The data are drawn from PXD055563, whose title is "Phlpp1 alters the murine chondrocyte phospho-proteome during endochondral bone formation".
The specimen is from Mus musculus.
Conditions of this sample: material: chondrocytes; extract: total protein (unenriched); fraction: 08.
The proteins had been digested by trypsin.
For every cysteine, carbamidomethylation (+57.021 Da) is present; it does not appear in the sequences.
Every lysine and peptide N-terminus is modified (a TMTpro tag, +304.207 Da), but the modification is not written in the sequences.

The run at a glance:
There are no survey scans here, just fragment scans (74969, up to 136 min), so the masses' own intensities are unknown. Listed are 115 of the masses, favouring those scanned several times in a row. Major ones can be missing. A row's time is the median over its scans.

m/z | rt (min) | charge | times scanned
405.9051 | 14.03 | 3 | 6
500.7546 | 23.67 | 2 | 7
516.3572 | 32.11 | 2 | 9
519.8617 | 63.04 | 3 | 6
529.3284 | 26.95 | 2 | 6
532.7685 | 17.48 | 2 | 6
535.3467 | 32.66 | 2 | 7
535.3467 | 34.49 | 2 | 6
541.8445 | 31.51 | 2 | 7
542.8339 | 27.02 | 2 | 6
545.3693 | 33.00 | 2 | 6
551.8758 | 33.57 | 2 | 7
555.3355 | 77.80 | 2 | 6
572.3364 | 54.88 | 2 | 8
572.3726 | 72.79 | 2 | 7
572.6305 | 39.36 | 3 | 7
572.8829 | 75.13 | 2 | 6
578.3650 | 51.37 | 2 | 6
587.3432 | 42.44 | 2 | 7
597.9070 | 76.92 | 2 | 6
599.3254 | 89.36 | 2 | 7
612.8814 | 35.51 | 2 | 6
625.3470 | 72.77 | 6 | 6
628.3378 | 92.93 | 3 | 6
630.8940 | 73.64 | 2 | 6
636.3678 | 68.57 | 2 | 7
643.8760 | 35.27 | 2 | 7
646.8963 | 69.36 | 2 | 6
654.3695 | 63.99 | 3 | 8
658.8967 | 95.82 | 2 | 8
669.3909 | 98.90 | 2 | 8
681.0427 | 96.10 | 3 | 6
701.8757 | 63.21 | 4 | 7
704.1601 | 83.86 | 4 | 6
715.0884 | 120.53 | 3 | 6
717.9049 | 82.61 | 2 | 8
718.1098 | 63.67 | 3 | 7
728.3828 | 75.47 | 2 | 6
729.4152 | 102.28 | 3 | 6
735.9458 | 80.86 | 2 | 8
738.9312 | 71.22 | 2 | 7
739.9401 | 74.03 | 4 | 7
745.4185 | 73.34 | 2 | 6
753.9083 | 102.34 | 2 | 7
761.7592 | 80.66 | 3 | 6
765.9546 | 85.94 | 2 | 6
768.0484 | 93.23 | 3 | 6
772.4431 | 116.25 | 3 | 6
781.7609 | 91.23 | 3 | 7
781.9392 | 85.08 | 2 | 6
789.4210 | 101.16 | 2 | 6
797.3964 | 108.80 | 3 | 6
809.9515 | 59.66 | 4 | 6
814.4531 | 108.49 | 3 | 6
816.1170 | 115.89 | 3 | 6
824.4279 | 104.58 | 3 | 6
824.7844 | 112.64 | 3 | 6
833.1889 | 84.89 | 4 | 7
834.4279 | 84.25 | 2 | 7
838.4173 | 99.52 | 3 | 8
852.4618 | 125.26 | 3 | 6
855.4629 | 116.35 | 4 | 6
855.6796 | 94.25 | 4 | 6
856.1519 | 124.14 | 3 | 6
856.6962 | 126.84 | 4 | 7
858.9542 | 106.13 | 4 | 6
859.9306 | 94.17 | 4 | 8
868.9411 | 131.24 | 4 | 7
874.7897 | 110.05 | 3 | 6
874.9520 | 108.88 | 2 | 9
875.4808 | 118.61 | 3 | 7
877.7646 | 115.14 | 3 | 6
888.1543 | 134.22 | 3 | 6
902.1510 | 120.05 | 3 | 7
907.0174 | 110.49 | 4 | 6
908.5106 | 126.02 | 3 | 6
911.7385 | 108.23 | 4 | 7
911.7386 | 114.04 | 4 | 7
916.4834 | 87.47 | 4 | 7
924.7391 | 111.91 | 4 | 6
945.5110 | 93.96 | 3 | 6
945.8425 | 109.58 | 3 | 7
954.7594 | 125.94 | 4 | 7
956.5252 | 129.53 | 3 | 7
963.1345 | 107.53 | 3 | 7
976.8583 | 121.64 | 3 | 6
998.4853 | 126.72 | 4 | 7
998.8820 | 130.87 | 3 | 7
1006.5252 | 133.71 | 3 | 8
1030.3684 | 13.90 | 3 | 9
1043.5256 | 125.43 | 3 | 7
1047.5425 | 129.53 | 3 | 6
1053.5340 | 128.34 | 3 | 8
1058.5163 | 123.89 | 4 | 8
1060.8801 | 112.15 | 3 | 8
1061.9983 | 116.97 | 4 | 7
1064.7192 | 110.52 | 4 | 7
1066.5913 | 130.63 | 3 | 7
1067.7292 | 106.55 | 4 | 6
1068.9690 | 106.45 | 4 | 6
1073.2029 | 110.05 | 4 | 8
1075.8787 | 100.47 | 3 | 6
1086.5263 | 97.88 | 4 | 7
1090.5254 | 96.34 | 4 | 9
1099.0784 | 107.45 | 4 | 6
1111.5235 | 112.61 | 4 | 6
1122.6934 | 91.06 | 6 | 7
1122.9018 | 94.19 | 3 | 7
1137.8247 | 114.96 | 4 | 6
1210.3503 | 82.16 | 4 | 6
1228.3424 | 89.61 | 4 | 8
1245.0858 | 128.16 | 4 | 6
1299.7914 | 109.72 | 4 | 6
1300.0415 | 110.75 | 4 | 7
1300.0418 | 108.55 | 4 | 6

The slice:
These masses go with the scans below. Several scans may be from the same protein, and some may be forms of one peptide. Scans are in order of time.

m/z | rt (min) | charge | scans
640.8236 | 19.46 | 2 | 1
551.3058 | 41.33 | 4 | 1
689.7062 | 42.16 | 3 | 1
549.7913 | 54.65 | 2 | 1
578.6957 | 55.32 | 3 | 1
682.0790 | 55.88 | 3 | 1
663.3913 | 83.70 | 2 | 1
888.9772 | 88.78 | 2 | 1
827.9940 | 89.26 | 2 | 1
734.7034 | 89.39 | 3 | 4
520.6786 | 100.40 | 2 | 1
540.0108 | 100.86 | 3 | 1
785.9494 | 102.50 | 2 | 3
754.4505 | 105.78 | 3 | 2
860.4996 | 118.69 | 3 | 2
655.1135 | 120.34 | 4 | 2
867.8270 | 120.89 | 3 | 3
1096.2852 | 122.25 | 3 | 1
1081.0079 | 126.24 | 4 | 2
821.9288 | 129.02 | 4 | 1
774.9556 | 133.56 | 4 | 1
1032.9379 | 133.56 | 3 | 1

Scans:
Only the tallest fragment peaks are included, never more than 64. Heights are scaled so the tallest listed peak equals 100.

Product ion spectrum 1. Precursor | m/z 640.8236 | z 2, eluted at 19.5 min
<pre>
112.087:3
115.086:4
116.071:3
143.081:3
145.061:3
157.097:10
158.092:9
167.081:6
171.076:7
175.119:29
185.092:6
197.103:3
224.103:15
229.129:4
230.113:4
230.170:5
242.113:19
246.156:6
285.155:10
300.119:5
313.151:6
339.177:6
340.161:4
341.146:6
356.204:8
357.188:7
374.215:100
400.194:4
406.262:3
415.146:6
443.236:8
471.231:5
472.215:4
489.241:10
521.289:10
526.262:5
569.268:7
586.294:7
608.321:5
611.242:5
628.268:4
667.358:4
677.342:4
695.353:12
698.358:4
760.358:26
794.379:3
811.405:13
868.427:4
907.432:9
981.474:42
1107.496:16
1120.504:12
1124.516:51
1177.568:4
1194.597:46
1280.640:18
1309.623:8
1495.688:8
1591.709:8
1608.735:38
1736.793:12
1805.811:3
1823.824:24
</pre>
Labelled peaks:
* 175.12 = y1 +R
* 246.16 = y2 +A
* 374.22 = y3 +Q
* 489.24 = y4 +N(deam)
* 586.29 = y5 +P
* 760.36 = y7 +SS
* 406.26 = b1 +T
* 521.29 = b2 +D
* 608.32 = b3 +S
* 695.35 = b4 +S
* 907.43 = b6 +PN(deam)
* 158.09 = y1-17
* 229.13 = y2-17
* 356.20 = y3-18
* 357.19 = y3-17
* 471.23 = y4-18
* 472.22 = y4-17
* 569.27 = y5-17
* 677.34 = b4-18
* 667.36 = a4
* 1280.64 = p
* 300.12 = int. SPN(deam)
* 341.15 = int. PN(deam)Q
* 112.09 = Imm-R-17
Putative peptide: TDSSPN(deam)QAR (99%)
Protein: Polypyrimidine tract-binding protein 1 (Ptbp1, P17225)

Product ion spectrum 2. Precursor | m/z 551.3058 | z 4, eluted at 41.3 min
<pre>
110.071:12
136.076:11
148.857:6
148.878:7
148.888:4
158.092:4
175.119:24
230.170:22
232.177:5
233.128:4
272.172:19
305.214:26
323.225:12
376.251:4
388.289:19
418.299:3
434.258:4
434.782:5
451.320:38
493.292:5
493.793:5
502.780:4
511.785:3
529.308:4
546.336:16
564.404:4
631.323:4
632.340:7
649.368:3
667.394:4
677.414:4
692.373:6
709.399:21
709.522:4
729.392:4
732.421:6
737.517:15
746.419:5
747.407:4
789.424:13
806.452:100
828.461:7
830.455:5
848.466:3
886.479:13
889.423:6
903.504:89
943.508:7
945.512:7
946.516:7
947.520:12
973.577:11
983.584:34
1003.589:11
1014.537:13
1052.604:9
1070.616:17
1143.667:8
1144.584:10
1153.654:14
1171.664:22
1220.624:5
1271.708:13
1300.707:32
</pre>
Labelled peaks: nothing assigned
Putative peptide: not identified

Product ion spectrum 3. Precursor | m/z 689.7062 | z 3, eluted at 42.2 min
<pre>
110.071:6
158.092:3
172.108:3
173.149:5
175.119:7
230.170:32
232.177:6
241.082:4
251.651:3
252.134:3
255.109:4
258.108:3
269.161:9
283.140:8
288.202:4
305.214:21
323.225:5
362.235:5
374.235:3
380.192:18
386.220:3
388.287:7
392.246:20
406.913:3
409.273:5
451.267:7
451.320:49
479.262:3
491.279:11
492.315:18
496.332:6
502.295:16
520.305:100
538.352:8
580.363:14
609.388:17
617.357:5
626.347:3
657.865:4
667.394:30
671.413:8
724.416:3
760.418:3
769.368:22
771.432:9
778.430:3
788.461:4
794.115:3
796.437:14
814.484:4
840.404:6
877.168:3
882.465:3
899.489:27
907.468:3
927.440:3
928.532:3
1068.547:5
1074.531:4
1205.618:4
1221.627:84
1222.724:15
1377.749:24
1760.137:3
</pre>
Labelled peaks:
* 451.32 = y1 +K
* 580.36 = y2 +E
* 667.39 = y3 +S
* 796.44 = y4 +E
* 1068.55 = y7 +GSQ
* 392.25 = b1 +S
* 520.31 = b2 +Q
* 617.36 = b3 +P
* 771.43 = b5 +PG
* 899.49 = b6 +Q
* 778.43 = y4-18
* 907.47 = y5-17
* 502.30 = b2-18
* 882.47 = b6-17
* 492.32 = a2
* 252.13 = int. PPG
* 258.11 = int. QE
* 283.14 = int. PGQ
* 380.19 = int. QPPG
* 479.26 = int. PPGQV
* 305.21 = intact tag
Putative peptide: SQPPGQVGSQESEK selected as M+1 (99%)
Protein: Nucleolar pre-ribosomal-associated protein 1 (Urb1, Q571H0)

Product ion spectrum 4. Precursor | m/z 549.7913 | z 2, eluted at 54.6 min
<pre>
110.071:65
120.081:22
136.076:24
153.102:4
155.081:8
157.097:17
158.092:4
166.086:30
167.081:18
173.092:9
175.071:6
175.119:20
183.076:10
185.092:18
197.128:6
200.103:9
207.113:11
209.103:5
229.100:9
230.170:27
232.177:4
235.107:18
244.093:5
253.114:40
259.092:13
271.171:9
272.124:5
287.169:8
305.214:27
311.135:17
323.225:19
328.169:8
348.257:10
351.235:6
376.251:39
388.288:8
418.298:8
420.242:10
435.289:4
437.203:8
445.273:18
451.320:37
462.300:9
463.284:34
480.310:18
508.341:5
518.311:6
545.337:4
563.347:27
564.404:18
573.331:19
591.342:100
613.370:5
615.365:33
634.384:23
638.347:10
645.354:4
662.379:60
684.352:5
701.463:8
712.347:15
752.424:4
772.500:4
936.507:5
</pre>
Labelled peaks:
* 166.09 = y1 +F
* 437.20 = y4 +PSS
* 376.25 = b1 +A
* 463.28 = b2 +S
* 591.34 = b3 +Q
* 662.38 = b4 +A
* 235.11 = y2-18
* 445.27 = b2-18
* 573.33 = b3-18
* 645.35 = b4-17
* 348.26 = a1
* 435.29 = a2
* 563.35 = a3
* 634.38 = a4
* 157.10 = int. PS-28
* 167.08 = int. PS-18
* 175.07 = int. SS
* 185.09 = int. PS
* 200.10 = int. QA
* 272.12 = int. PSS
* 120.08 = Imm-F
* 305.21 = intact tag
Putative peptide: ASQAPSSF (99%)
Protein: C-1-tetrahydrofolate synthase, cytoplasmic (Mthfd1, Q922D8)

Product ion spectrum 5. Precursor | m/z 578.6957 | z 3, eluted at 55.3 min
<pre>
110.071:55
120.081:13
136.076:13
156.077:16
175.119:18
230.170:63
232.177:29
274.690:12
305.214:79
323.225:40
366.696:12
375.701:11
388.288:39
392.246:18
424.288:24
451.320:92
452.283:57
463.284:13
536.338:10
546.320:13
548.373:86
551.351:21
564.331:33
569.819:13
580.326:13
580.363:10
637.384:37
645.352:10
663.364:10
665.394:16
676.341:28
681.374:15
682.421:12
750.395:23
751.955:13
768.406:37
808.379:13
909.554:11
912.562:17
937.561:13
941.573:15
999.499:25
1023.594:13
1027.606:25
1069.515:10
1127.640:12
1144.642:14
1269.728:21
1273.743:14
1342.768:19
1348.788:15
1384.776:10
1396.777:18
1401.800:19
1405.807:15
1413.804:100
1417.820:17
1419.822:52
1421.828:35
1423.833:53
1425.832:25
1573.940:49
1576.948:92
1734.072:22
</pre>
Labelled peaks:
* 451.32 = y1 +K
* 580.36 = y2 +E
* 637.38 = y3 +G
* 452.28 = b1 +F
* 551.35 = b2 +V
* 665.39 = b3 +N
* 424.29 = a1
* 1734.07 = p
* 120.08 = Imm-F
* 305.21 = intact tag
Putative peptide: FVNKGEK (98%)
Protein: H/ACA ribonucleoprotein complex subunit 2 (Nhp2, Q9CRB2)

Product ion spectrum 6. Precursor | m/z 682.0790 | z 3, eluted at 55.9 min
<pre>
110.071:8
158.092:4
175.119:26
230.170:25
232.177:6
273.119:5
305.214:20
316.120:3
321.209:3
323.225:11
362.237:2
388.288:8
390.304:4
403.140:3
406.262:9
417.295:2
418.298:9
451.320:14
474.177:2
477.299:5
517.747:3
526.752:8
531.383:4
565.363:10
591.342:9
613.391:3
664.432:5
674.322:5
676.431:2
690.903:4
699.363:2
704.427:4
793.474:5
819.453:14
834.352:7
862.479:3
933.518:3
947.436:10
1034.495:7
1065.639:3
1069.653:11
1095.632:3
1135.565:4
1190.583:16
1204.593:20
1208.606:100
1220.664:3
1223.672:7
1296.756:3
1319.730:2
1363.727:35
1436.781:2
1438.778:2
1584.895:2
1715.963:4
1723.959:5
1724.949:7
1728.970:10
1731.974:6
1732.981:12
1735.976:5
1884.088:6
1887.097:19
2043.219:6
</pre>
Labelled peaks:
* 451.32 = y1 +K
* 565.36 = y2 +N
* 664.43 = y3 +V
* 793.47 = y4 +E
* 613.39 = y5^2+ +K
* 406.26 = b1 +T
* 477.30 = b2 +A
* 591.34 = b3 +N
* 704.43 = b4 +L
* 819.45 = b5 +D
* 690.90 = b7^2+ +KE
* 676.43 = a4
* 305.21 = intact tag
Putative peptide: TANLDKEVNK (90%)
Protein: C-1-tetrahydrofolate synthase, cytoplasmic (Mthfd1, Q922D8)
Probable co-eluting peptide: LLCGGGAAADR, charge 2, m/z 682.87; its peaks: y1 175.12, b2 531.38, y8 674.32, y9 834.35, b6 862.48, b7 933.52, y10 947.44

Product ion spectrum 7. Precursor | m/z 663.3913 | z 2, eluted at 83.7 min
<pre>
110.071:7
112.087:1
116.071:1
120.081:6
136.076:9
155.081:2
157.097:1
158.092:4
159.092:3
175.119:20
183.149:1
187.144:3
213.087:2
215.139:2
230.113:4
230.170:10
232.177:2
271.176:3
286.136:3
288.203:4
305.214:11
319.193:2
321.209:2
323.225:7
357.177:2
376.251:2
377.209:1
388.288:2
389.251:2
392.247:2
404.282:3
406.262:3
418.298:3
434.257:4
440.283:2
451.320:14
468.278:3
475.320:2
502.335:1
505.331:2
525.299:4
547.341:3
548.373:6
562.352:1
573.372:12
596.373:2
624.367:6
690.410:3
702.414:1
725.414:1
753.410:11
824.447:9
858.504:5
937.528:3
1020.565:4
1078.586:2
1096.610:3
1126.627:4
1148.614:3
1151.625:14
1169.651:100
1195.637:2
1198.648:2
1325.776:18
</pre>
Labelled peaks:
* 175.12 = y1 +R
* 288.20 = y2 +L
* 389.25 = y3 +T
* 502.34 = y4 +L
* 573.37 = y5 +A
* 702.41 = y6 +E
* 858.50 = y8 +GV
* 468.28 = b1 +Y
* 525.30 = b2 +G
* 624.37 = b3 +V
* 753.41 = b4 +E
* 824.45 = b5 +A
* 937.53 = b6 +L
* 158.09 = y1-17
* 271.18 = y2-17
* 1020.57 = b7-18
* 440.28 = a1
* 596.37 = a3
* 725.41 = a4
* 1325.78 = p
* 357.18 = int. GVEA
* 112.09 = Imm-R-17
* 136.08 = Imm-Y
* 305.21 = intact tag
Putative peptide: YGVEALTLR (99%)
Protein: GPI-anchor transamidase component GPAA1 (Gpaa1, Q9WTK3)

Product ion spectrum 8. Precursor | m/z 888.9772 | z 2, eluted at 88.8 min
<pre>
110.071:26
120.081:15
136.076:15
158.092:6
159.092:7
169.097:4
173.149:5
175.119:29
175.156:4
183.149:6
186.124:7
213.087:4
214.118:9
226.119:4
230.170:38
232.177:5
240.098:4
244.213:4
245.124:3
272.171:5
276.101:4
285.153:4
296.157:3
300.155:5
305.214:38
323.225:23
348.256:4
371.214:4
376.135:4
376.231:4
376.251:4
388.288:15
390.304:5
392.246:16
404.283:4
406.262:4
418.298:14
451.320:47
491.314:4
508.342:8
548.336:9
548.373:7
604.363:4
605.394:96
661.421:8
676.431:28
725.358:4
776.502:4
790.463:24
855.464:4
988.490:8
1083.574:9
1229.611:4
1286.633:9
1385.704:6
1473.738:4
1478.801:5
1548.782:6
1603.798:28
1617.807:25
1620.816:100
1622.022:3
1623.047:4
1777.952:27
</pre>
Labelled peaks:
* 175.12 = y1 +R
* 725.36 = y6
* 1229.61 = y10
* 1286.63 = y11 +G
* 1385.70 = y12 +V
* 392.25 = b1 +S
* 491.31 = b2 +V
* 548.34 = b3 +G
* 661.42 = b4 +L
* 790.46 = b5 +E
* 158.09 = y1-17
* 245.12 = y2-17
* 120.08 = Imm-F
* 136.08 = Imm-Y
* 305.21 = intact tag
Putative peptide: SVGLEVYTQSFSR (99%)
Protein: GPI-anchor transamidase component GPAA1 (Gpaa1, Q9WTK3)

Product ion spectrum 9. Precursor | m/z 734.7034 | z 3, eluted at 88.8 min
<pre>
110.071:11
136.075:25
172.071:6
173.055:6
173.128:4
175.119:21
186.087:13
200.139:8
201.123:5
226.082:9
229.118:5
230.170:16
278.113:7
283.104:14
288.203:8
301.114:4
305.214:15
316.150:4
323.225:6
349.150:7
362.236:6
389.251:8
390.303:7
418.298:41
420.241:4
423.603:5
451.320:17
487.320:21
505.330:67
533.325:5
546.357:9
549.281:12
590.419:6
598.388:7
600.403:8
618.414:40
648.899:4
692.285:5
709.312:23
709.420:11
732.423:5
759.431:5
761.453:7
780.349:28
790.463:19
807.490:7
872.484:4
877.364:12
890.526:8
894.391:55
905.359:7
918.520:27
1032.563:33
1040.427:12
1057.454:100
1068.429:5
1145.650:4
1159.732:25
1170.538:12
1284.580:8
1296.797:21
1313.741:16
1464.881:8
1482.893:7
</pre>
Labelled peaks:
* 175.12 = y1 +R
* 288.20 = y2 +L
* 389.25 = y3 +T
* 549.28 = y4 +C
* 709.31 = y5 +C
* 780.35 = y6 +A
* 894.39 = y7 +N
* 1057.45 = y8 +Y
* 1170.54 = y9 +I
* 1284.58 = y10 +N
* 418.30 = b1 +L
* 505.33 = b2 +S
* 618.41 = b3 +L
* 790.46 = b5 +DG
* 918.52 = b6 +Q
* 1032.56 = b7 +N
* 1145.65 = b8 +I
* 692.29 = y5-17
* 877.36 = y7-17
* 1040.43 = y8-17
* 487.32 = b2-18
* 600.40 = b3-18
* 390.30 = a1
* 590.42 = a3
* 890.53 = a6
* 173.06 = int. DG
* 173.13 = int. SL-28
* 186.09 = int. GQ
* 201.12 = int. SL
* 229.12 = int. LD
* 278.11 = int. YN
* 301.11 = int. DGQ
* 316.15 = int. SLD
* 349.15 = int. YNA
* 136.08 = Imm-Y
* 305.21 = intact tag
Putative peptide: LSLDGQNIYNACCTLR (99%)
Protein: Polypyrimidine tract-binding protein 1 (Ptbp1, P17225)

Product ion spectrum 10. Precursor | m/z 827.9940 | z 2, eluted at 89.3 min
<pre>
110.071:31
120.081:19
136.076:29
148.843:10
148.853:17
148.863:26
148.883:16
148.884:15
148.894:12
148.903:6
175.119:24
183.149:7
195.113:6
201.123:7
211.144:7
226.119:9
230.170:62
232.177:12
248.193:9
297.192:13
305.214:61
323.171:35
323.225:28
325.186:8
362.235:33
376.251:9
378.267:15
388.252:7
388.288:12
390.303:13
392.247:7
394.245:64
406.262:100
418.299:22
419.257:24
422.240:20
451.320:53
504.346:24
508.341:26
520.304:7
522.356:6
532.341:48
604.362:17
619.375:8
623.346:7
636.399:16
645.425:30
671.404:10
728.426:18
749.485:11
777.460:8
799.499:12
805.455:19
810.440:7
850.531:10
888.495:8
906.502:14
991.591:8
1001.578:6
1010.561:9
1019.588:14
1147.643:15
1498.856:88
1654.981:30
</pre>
Labelled peaks:
* 451.32 = y1 +K
* 508.34 = y2 +G
* 636.40 = y3 +Q
* 749.49 = y4 +L
* 850.53 = y5 +T
* 1010.56 = y6 +C
* 362.24 = b1 +G
* 419.26 = b2 +G
* 532.34 = b3 +L
* 645.43 = b4 +L
* 805.46 = b5 +C
* 906.50 = b6 +T
* 1019.59 = b7 +L
* 1147.64 = b8 +Q
* 619.38 = y3-17
* 888.50 = b6-18
* 1001.58 = b7-18
* 504.35 = a3
* 777.46 = a5
* 991.59 = a7
* 1654.98 = p
* 305.21 = intact tag
Putative peptide: GGLLCTLQGK (99%)
Protein: GPI-anchor transamidase component GPAA1 (Gpaa1, Q9WTK3)

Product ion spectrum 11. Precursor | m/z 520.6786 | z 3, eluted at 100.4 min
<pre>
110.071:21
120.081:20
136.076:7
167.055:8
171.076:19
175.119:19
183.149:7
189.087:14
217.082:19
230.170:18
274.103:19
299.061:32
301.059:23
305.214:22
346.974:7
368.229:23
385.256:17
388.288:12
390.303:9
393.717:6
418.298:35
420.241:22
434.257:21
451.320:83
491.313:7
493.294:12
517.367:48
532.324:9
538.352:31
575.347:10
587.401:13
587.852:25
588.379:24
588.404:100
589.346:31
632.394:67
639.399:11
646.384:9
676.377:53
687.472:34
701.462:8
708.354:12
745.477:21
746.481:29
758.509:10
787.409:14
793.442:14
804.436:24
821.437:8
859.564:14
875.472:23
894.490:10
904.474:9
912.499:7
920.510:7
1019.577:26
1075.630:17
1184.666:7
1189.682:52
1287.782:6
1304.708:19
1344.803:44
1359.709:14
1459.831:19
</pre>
Labelled peaks:
* 451.32 = y1 +K
* 588.38 = y2 +H
* 701.46 = y3 +L
* 420.24 = b1 +D
* 632.39 = b3 +VL
* 745.48 = b4 +I
* 491.31 = a2
* 110.07 = Imm-H
* 305.21 = intact tag
* 746.48 = b4 isotope
Putative peptide: DVLILLHK selected as M+1 (99%)
Protein: Nucleolar pre-ribosomal-associated protein 1 (Urb1, Q571H0)

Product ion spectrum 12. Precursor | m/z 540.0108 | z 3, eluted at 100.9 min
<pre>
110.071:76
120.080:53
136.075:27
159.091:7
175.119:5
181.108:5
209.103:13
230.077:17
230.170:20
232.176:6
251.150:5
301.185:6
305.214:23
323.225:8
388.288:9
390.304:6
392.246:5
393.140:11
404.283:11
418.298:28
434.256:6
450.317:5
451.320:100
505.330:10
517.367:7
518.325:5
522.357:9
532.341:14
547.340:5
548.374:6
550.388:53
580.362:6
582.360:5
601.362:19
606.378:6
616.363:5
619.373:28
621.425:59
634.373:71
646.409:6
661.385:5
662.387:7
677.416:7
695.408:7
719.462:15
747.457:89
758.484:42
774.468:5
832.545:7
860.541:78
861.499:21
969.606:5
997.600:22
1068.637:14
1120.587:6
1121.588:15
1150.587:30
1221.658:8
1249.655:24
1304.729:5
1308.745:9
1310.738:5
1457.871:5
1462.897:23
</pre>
Labelled peaks:
* 451.32 = y1 +K
* 550.39 = y2 +V
* 621.43 = y3 +A
* 758.48 = y4 +H
* 418.30 = b1 +L
* 505.33 = b2 +S
* 634.37 = b3 +E
* 747.46 = b4 +L
* 860.54 = b5 +L
* 997.60 = b6 +H
* 1068.64 = b7 +A
* 616.36 = b3-18
* 390.30 = a1
* 606.38 = a3
* 719.46 = a4
* 832.55 = a5
* 969.61 = a6
* 181.11 = int. HA-28
* 209.10 = int. HA
* 251.15 = int. LH
* 110.07 = Imm-H
* 305.21 = intact tag
Putative peptide: LSELLHAVK (99%)
Protein: Nucleolar pre-ribosomal-associated protein 1 (Urb1, Q571H0)

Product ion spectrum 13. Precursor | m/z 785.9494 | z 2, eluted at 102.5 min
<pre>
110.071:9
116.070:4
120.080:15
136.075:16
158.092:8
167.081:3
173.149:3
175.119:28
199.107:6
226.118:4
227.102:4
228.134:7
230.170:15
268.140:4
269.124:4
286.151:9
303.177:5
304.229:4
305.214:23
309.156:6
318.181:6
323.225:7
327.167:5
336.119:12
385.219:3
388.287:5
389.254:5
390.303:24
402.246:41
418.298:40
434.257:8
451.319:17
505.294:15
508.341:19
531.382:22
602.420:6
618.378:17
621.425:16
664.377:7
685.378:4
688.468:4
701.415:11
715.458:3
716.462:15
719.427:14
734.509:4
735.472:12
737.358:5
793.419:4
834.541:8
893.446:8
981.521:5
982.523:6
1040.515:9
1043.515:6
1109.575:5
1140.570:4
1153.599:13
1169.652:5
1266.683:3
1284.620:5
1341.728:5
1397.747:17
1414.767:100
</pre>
Labelled peaks:
* 175.12 = y1 +R
* 303.18 = y2 +Q
* 402.25 = y3 +V
* 737.36 = y6 +YGD
* 893.45 = y8 +GV
* 1040.52 = y9 +F
* 1153.60 = y10 +L
* 418.30 = b1 +I
* 531.38 = b2 +L
* 735.47 = b4 +FG
* 834.54 = b5 +V
* 1169.65 = b8 +YGD
* 158.09 = y1-17
* 286.15 = y2-17
* 385.22 = y3-17
* 390.30 = a1
* 318.18 = int. LFG
* 336.12 = int. YGD
* 120.08 = Imm-F
* 136.08 = Imm-Y
* 305.21 = intact tag
Putative peptide: ILFGVYGDVQR (99%)
Protein: Polypyrimidine tract-binding protein 1 (Ptbp1, P17225)

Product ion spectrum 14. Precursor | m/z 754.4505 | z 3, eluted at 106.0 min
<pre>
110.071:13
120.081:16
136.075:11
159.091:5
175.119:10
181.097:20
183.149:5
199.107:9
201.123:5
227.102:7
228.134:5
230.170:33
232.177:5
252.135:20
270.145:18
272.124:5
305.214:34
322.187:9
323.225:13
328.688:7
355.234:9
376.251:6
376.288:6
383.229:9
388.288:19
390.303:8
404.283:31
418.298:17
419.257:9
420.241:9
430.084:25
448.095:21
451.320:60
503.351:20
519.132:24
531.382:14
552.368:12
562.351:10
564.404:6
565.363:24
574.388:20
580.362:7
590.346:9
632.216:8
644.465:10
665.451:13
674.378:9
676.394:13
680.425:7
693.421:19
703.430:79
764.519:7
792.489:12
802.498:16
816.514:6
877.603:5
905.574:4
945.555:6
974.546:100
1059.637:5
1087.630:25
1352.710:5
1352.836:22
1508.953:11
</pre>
Labelled peaks:
* 451.32 = y1 +K
* 565.36 = y2 +N
* 693.42 = y3 +Q
* 792.49 = y4 +V
* 905.57 = y5 +L
* 404.28 = b1 +V
* 503.35 = b2 +V
* 574.39 = b3 +A
* 703.43 = b4 +E
* 802.50 = b5 +V
* 974.55 = b7 +GD
* 1087.63 = b8 +I
* 676.39 = y3-17
* 376.29 = a1
* 1059.64 = a8
* 181.10 = int. PT-18
* 199.11 = int. PT
* 228.13 = int. VQ
* 252.14 = int. PTA-18
* 270.15 = int. PTA
* 272.12 = int. VGD
* 383.23 = int. IPTA
* 305.21 = intact tag
Putative peptide: VVAEVGDIPTALVQNK (99%)
Protein: Ras-related protein Rab-23 (Rab23, P35288)

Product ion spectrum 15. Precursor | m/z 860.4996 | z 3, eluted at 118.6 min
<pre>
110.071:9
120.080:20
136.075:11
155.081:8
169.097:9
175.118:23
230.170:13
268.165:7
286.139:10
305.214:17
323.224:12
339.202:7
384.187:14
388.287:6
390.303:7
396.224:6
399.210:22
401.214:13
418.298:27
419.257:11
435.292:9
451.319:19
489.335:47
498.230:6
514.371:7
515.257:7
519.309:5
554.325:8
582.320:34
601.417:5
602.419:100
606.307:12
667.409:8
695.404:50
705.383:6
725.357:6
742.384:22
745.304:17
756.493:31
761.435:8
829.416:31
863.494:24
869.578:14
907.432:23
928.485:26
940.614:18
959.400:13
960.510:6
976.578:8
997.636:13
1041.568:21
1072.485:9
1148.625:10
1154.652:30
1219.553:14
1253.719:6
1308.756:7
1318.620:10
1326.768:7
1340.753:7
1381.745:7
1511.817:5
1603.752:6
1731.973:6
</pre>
Labelled peaks:
* 175.12 = y1 +R
* 401.21 = y3 +PE
* 515.26 = y4 +N
* 742.38 = y6 +NL
* 829.42 = y7 +S
* 928.49 = y8 +V
* 1041.57 = y9 +L
* 1154.65 = y10 +L
* 1253.72 = y11 +V
* 1340.75 = y12 +S
* 1511.82 = y14 +GN
* 418.30 = b1 +I
* 489.34 = b2 +A
* 602.42 = b3 +I
* 756.49 = b5 +PG
* 869.58 = b6 +L
* 940.61 = b7 +A
* 997.64 = b8 +G
* 1326.77 = b12
* 384.19 = y3-17
* 498.23 = y4-17
* 725.36 = y6-17
* 1308.76 = b12-18
* 390.30 = a1
* 155.08 = int. PG
* 268.17 = int. IPG
* 339.20 = int. AIPG
* 396.22 = int. PGLAG
* 305.21 = intact tag
Putative peptide: IAIPGLAGAGNSVLLVSNLNPER (99%)
Protein: Polypyrimidine tract-binding protein 1 (Ptbp1, P17225)

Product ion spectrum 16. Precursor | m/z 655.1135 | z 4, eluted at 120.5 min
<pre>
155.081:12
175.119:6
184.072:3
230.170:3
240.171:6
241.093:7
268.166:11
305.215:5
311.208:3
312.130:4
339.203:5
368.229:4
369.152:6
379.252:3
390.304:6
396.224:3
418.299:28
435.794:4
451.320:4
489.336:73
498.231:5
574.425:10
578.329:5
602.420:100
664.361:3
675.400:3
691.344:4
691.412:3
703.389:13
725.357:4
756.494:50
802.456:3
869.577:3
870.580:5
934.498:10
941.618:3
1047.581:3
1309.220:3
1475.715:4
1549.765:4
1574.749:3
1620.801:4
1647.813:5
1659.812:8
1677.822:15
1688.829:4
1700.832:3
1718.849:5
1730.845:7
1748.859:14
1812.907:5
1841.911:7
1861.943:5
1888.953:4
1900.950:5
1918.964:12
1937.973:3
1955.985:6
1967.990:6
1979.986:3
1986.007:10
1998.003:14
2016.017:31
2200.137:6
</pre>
Labelled peaks:
* 175.12 = y1 +R
* 1549.77 = y14
* 1620.80 = y15 +A
* 1677.82 = y16 +G
* 1748.86 = y17 +A
* 1861.94 = y18 +L
* 1918.96 = y19 +G
* 2016.02 = y20 +P
* 2200.14 = y22 +AI
* 418.30 = b1 +I
* 489.34 = b2 +A
* 602.42 = b3 +I
* 756.49 = b5 +PG
* 869.58 = b6 +L
* 1475.72 = y13-17
* 1659.81 = y16-18
* 1730.85 = y17-18
* 1900.95 = y19-18
* 1998.00 = y20-18
* 390.30 = a1
* 574.43 = a3
* 1309.22 = p^2+
* 155.08 = int. PG
* 268.17 = int. IPG
* 339.20 = int. AIPG
* 396.22 = int. PGLAG
* 305.22 = intact tag
Putative peptide: IAIPGLAGAGNSVLLVSNLNPER + a calcium ion in place of two protons (+37.947 Da) (site open) (40%)
Protein: Polypyrimidine tract-binding protein 1 (Ptbp1, P17225), if the peptide is right

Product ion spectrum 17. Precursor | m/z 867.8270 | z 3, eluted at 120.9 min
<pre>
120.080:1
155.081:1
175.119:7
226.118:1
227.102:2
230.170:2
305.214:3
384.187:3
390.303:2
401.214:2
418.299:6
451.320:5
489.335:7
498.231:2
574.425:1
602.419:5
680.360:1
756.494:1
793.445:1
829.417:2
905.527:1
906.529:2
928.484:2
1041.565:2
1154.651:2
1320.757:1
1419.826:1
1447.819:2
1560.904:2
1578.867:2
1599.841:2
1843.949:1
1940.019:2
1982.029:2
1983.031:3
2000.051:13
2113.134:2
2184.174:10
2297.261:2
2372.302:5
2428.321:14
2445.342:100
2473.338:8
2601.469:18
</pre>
Labelled peaks: nothing assigned
Putative peptide: no peptide assigned

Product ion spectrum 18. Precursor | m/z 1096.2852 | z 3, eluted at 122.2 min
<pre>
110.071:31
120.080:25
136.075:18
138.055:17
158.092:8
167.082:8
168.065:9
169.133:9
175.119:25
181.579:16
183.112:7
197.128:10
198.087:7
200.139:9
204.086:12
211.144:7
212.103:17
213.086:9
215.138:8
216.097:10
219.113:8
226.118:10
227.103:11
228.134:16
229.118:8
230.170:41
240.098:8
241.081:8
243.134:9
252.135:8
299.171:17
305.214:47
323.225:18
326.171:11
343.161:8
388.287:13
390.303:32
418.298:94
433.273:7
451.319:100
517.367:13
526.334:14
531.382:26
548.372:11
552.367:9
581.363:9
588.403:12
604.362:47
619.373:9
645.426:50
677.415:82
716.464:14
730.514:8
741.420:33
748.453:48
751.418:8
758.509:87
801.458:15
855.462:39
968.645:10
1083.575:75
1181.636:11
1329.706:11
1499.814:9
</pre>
Labelled peaks:
* 451.32 = y1 +K
* 677.42 = y3 +PE
* 748.45 = y4 +A
* 418.30 = b1 +I
* 517.37 = b2 +V
* 645.43 = b3 +Q
* 758.51 = b4 +L
* 968.65 = b6 +PL
* 390.30 = a1
* 730.51 = a4
* 299.17 = int. INA
* 326.17 = int. PLD
* 305.21 = intact tag
Putative peptide: IVQLPLDSENSINTEAVINAIAPEK (90%)
Protein: C-1-tetrahydrofolate synthase, cytoplasmic (Mthfd1, Q922D8)

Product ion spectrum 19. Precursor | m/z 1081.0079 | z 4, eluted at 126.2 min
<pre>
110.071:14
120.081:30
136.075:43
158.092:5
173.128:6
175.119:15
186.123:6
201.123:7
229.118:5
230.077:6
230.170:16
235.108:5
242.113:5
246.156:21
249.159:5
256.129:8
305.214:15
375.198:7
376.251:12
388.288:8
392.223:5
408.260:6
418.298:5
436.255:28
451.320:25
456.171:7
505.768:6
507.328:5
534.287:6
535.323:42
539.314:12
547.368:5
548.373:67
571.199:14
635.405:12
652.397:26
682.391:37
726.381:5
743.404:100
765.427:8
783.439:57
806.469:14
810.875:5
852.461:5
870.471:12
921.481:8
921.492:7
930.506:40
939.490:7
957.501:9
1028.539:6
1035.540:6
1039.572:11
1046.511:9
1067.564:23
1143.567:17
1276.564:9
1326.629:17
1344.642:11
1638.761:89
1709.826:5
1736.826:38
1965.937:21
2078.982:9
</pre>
Labelled peaks:
* 175.12 = y1 +R
* 246.16 = y2 +A
* 375.20 = y3 +E
* 743.40 = y7
* 1046.51 = y10 +STD
* 1276.56 = y12 +DD
* 376.25 = b1 +A
* 539.31 = b2 +Y
* 652.40 = b3 +L
* 783.44 = b4 +M
* 930.51 = b5 +F
* 1067.56 = b6 +H
* 534.29 = b6^2+
* 1736.83 = b12
* 2078.98 = b15 +LDN
* 158.09 = y1-17
* 726.38 = y7-17
* 765.43 = b4-18
* 810.88 = b11-17^2+
* 1039.57 = a6
* 173.13 = int. SL-28
* 201.12 = int. SL
* 229.12 = int. LD
* 230.08 = int. DN
* 256.13 = int. PAS
* 456.17 = int. PDNE
* 571.20 = int. PDNED
* 110.07 = Imm-H
* 120.08 = Imm-F
* 136.08 = Imm-Y
* 305.21 = intact tag
Putative peptide: AYLMFHPDNEDVLDNVDFYESLLDDSTDPASIEAR (90%)
Protein: Prolyl 3-hydroxylase 2 (P3h2, Q8CG71)

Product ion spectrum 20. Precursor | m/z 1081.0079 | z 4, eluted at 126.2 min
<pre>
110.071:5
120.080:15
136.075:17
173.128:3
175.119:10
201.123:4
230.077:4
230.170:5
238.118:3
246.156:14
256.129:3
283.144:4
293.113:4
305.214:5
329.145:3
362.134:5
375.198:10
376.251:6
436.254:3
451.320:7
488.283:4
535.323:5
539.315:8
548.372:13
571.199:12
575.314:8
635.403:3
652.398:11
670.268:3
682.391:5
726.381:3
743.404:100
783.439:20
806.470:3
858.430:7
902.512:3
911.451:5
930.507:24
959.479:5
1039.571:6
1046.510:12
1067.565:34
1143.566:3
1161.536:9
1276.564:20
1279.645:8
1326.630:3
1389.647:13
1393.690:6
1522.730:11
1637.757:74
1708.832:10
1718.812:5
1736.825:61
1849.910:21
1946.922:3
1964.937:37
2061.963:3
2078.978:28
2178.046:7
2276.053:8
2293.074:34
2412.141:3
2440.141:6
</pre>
The same precursor as scan 19 and at about the same time. Recurring here: that scan's b12, b15, y1, y2, y3, y7, y10 and y12.
Labelled peaks:
* 175.12 = y1 +R
* 246.16 = y2 +A
* 375.20 = y3 +E
* 488.28 = y4 +I
* 575.31 = y5 +S
* 743.40 = y7 +PA
* 858.43 = y8 +D
* 959.48 = y9 +T
* 1046.51 = y10 +S
* 1161.54 = y11 +D
* 1276.56 = y12 +D
* 1389.65 = y13 +L
* 1718.81 = y16 +ESL
* 376.25 = b1 +A
* 539.32 = b2 +Y
* 652.40 = b3 +L
* 783.44 = b4 +M
* 930.51 = b5 +F
* 1067.57 = b6 +H
* 1279.65 = b8 +PD
* 1393.69 = b9 +N
* 1522.73 = b10 +E
* 1637.76 = b11 +D
* 1736.83 = b12 +V
* 1849.91 = b13 +L
* 1964.94 = b14 +D
* 2078.98 = b15 +N
* 2178.05 = b16 +V
* 2293.07 = b17 +D
* 2440.14 = b18 +F
* 726.38 = y7-17
* 1946.92 = b14-18
* 2061.96 = b15-17
* 2276.05 = b17-17
* 902.51 = a5
* 1039.57 = a6
* 1708.83 = a12
* 2412.14 = a18
* 173.13 = int. SL-28
* 201.12 = int. SL
* 230.08 = int. DN
* 238.12 = int. PAS-18
* 256.13 = int. PAS
* 293.11 = int. YE
* 329.15 = int. DNV
* 571.20 = int. PDNED
* 670.27 = int. PDNEDV
* 110.07 = Imm-H
* 120.08 = Imm-F
* 136.08 = Imm-Y
* 305.21 = intact tag
Putative peptide: AYLMFHPDNEDVLDNVDFYESLLDDSTDPASIEAR (99%)
Protein: Prolyl 3-hydroxylase 2 (P3h2, Q8CG71)

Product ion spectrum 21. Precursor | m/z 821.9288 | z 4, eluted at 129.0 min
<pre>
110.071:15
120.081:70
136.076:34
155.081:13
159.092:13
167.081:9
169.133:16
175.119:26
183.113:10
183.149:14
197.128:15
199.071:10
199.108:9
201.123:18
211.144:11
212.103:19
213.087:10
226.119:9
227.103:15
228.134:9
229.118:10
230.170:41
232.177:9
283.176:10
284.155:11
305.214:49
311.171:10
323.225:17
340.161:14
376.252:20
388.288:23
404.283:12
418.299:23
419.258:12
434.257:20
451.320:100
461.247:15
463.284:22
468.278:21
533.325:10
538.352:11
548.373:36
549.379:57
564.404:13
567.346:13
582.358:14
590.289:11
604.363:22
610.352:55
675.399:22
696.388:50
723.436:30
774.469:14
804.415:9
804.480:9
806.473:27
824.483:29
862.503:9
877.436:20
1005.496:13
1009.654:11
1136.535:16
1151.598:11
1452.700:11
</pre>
Labelled peaks:
* 175.12 = y1 +R
* 461.25 = y4 +SAQ
* 590.29 = y5 +E
* 877.44 = y8 +STV
* 1005.50 = y9 +Q
* 1136.54 = y10 +M
* 376.25 = b1 +A
* 463.28 = b2 +S
* 610.35 = b3 +F
* 723.44 = b4 +I
* 824.48 = b5 +T
* 806.47 = b5-18
* 582.36 = a3
* 311.17 = int. GVGP
* 120.08 = Imm-F
* 305.21 = intact tag
Putative peptide: ASFITPVP(ox)GGVGPMTVAMLMQSTVESAQR selected as M+2 (45%); else ASFITPVPGGVGPMTVAM(ox)LMQSTVESAQR selected as M+2 (25%); else ASFITPVPGGVGPM(ox)TVAMLMQSTVESAQR selected as M+2 (10%)
Too few site-determining ions to place the modification firmly.
Protein: C-1-tetrahydrofolate synthase, cytoplasmic (Mthfd1, Q922D8), if the peptide is right

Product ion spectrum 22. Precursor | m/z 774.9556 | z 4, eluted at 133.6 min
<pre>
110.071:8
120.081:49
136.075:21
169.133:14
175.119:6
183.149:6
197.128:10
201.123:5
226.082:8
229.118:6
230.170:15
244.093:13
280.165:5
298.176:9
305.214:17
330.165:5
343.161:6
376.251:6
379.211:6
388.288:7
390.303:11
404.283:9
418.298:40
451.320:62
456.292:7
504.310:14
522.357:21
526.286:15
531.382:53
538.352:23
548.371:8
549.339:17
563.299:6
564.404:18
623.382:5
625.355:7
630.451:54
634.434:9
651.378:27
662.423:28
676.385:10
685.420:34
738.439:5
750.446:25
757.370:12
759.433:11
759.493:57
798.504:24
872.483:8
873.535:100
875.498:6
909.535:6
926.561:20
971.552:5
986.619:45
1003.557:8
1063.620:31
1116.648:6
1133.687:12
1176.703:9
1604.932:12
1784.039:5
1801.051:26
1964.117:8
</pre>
Labelled peaks:
* 451.32 = y1 +K
* 538.35 = y2 +S
* 685.42 = y3 +F
* 798.50 = y4 +I
* 926.56 = y5 +Q
* 1063.62 = y6 +H
* 1176.70 = y7 +L
* 1604.93 = y11
* 1801.05 = y13 +PV
* 1964.12 = y14 +Y
* 418.30 = b1 +I
* 531.38 = b2 +I
* 630.45 = b3 +V
* 759.49 = b4 +E
* 873.54 = b5 +N
* 986.62 = b6 +L
* 1133.69 = b7 +F
* 909.54 = y5-17
* 1784.04 = y13-17
* 390.30 = a1
* 169.13 = int. PV-28
* 197.13 = int. PV
* 201.12 = int. VT
* 226.08 = int. EN-18
* 229.12 = int. VE
* 244.09 = int. EN
* 280.17 = int. PVT-18
* 298.18 = int. PVT
* 330.17 = int. TLD
* 343.16 = int. VEN
* 379.21 = int. LHQ
* 526.29 = int. PVTLD
* 625.36 = int. PVTLDV
* 110.07 = Imm-H
* 120.08 = Imm-F
* 136.08 = Imm-Y
* 305.21 = intact tag
Putative peptide: IIVENLFYPVTLDVLHQIFSK (99%)
Protein: Polypyrimidine tract-binding protein 1 (Ptbp1, P17225)

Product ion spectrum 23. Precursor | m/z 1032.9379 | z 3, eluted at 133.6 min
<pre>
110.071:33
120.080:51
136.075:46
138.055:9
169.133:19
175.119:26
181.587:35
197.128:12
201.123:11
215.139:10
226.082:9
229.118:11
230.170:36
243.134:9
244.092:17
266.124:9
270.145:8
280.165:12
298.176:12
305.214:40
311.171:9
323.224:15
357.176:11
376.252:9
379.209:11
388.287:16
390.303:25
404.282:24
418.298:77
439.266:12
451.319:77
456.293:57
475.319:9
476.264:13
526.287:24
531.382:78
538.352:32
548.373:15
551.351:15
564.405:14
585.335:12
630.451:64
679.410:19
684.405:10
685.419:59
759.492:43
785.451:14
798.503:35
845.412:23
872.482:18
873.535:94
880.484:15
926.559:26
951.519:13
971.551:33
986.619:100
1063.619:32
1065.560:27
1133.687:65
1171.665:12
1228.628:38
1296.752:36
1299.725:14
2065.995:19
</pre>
The same neutral mass as scan 22, at another charge and at about the same time. The peaks in common include that scan's b6, b7, y1, y2, y3, y4, y5 and y6.
Labelled peaks:
* 451.32 = y1 +K
* 538.35 = y2 +S
* 685.42 = y3 +F
* 798.50 = y4 +I
* 926.56 = y5 +Q
* 1063.62 = y6 +H
* 418.30 = b1 +I
* 531.38 = b2 +I
* 630.45 = b3 +V
* 759.49 = b4 +E
* 873.54 = b5 +N
* 986.62 = b6 +L
* 1133.69 = b7 +F
* 1296.75 = b8 +Y
* 390.30 = a1
* 169.13 = int. PV-28
* 197.13 = int. PV
* 201.12 = int. VT
* 215.14 = int. TL
* 226.08 = int. EN-18
* 229.12 = int. VE
* 244.09 = int. EN
* 266.12 = int. HQ
* 280.17 = int. PVT-18
* 298.18 = int. PVT
* 357.18 = int. ENL
* 379.21 = int. LHQ
* 526.29 = int. PVTLD
* 110.07 = Imm-H
* 120.08 = Imm-F
* 136.08 = Imm-Y
* 305.21 = intact tag
Putative peptide: IIVENLFYPVTLDVLHQIFSK (99%)
Protein: Polypyrimidine tract-binding protein 1 (Ptbp1, P17225)

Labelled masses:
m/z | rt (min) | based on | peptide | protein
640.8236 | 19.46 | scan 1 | TDSSPN(deam)QAR | Ptbp1
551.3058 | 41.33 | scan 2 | unlabelled | -
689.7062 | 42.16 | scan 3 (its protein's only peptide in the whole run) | SQPPGQVGSQESEK selected as M+1 | Urb1 (rests on one peptide)
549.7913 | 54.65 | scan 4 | ASQAPSSF | Mthfd1
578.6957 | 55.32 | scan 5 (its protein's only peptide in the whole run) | FVNKGEK | Nhp2 (rests on one peptide)
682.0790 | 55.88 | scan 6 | TANLDKEVNK | Mthfd1
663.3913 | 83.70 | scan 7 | YGVEALTLR | Gpaa1
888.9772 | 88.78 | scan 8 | SVGLEVYTQSFSR | Gpaa1
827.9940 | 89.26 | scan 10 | GGLLCTLQGK | Gpaa1
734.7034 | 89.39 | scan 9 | LSLDGQNIYNACCTLR | Ptbp1
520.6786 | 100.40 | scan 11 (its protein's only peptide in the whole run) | DVLILLHK selected as M+1 | Urb1 (rests on one peptide)
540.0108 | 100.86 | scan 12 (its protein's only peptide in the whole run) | LSELLHAVK | Urb1 (rests on one peptide)
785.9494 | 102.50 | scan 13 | ILFGVYGDVQR | Ptbp1
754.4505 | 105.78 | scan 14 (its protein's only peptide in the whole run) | VVAEVGDIPTALVQNK | Rab23 (rests on one peptide)
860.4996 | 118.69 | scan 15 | IAIPGLAGAGNSVLLVSNLNPER | Ptbp1
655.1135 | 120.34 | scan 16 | IAIPGLAGAGNSVLLVSNLNPER + a calcium ion in place of two protons (+37.947 Da) (site open) (only a guess) | Ptbp1, if the peptide is right
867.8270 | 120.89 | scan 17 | unlabelled | -
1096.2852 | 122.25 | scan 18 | IVQLPLDSENSINTEAVINAIAPEK | Mthfd1
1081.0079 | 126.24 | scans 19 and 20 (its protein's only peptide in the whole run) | AYLMFHPDNEDVLDNVDFYESLLDDSTDPASIEAR | P3h2 (rests on one peptide)
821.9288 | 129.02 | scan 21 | ASFITPVP(ox)GGVGPMTVAMLMQSTVESAQR selected as M+2 (only a guess) | Mthfd1, if the peptide is right
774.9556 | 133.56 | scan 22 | IIVENLFYPVTLDVLHQIFSK | Ptbp1
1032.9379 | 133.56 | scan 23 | IIVENLFYPVTLDVLHQIFSK | Ptbp1

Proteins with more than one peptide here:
- Scans 1, 9, 13, 15, 22 and 23: 5 peptides of Polypyrimidine tract-binding protein 1 (Ptbp1, P17225). These scans cover residues 137-145, 185-205, 238-253, 350-372 and 380-390 of its 555 residues. Scan 16 may belong here too.
- Scans 3, 11 and 12: 3 peptides of Nucleolar pre-ribosomal-associated protein 1 (Urb1, Q571H0). These scans cover residues 1412-1420, 1895-1908 and 1976-1983 of its 2274 residues.
- Scans 4, 6 and 18: 3 peptides of C-1-tetrahydrofolate synthase, cytoplasmic (Mthfd1, Q922D8). These scans cover residues 98-122, 199-208 and 805-812 of its 935 residues. Scan 21 may belong here too.
- Scans 7, 8 and 10: 3 peptides of GPI-anchor transamidase component GPAA1 (Gpaa1, Q9WTK3). These scans cover residues 98-110, 262-271 and 312-320 of its 621 residues.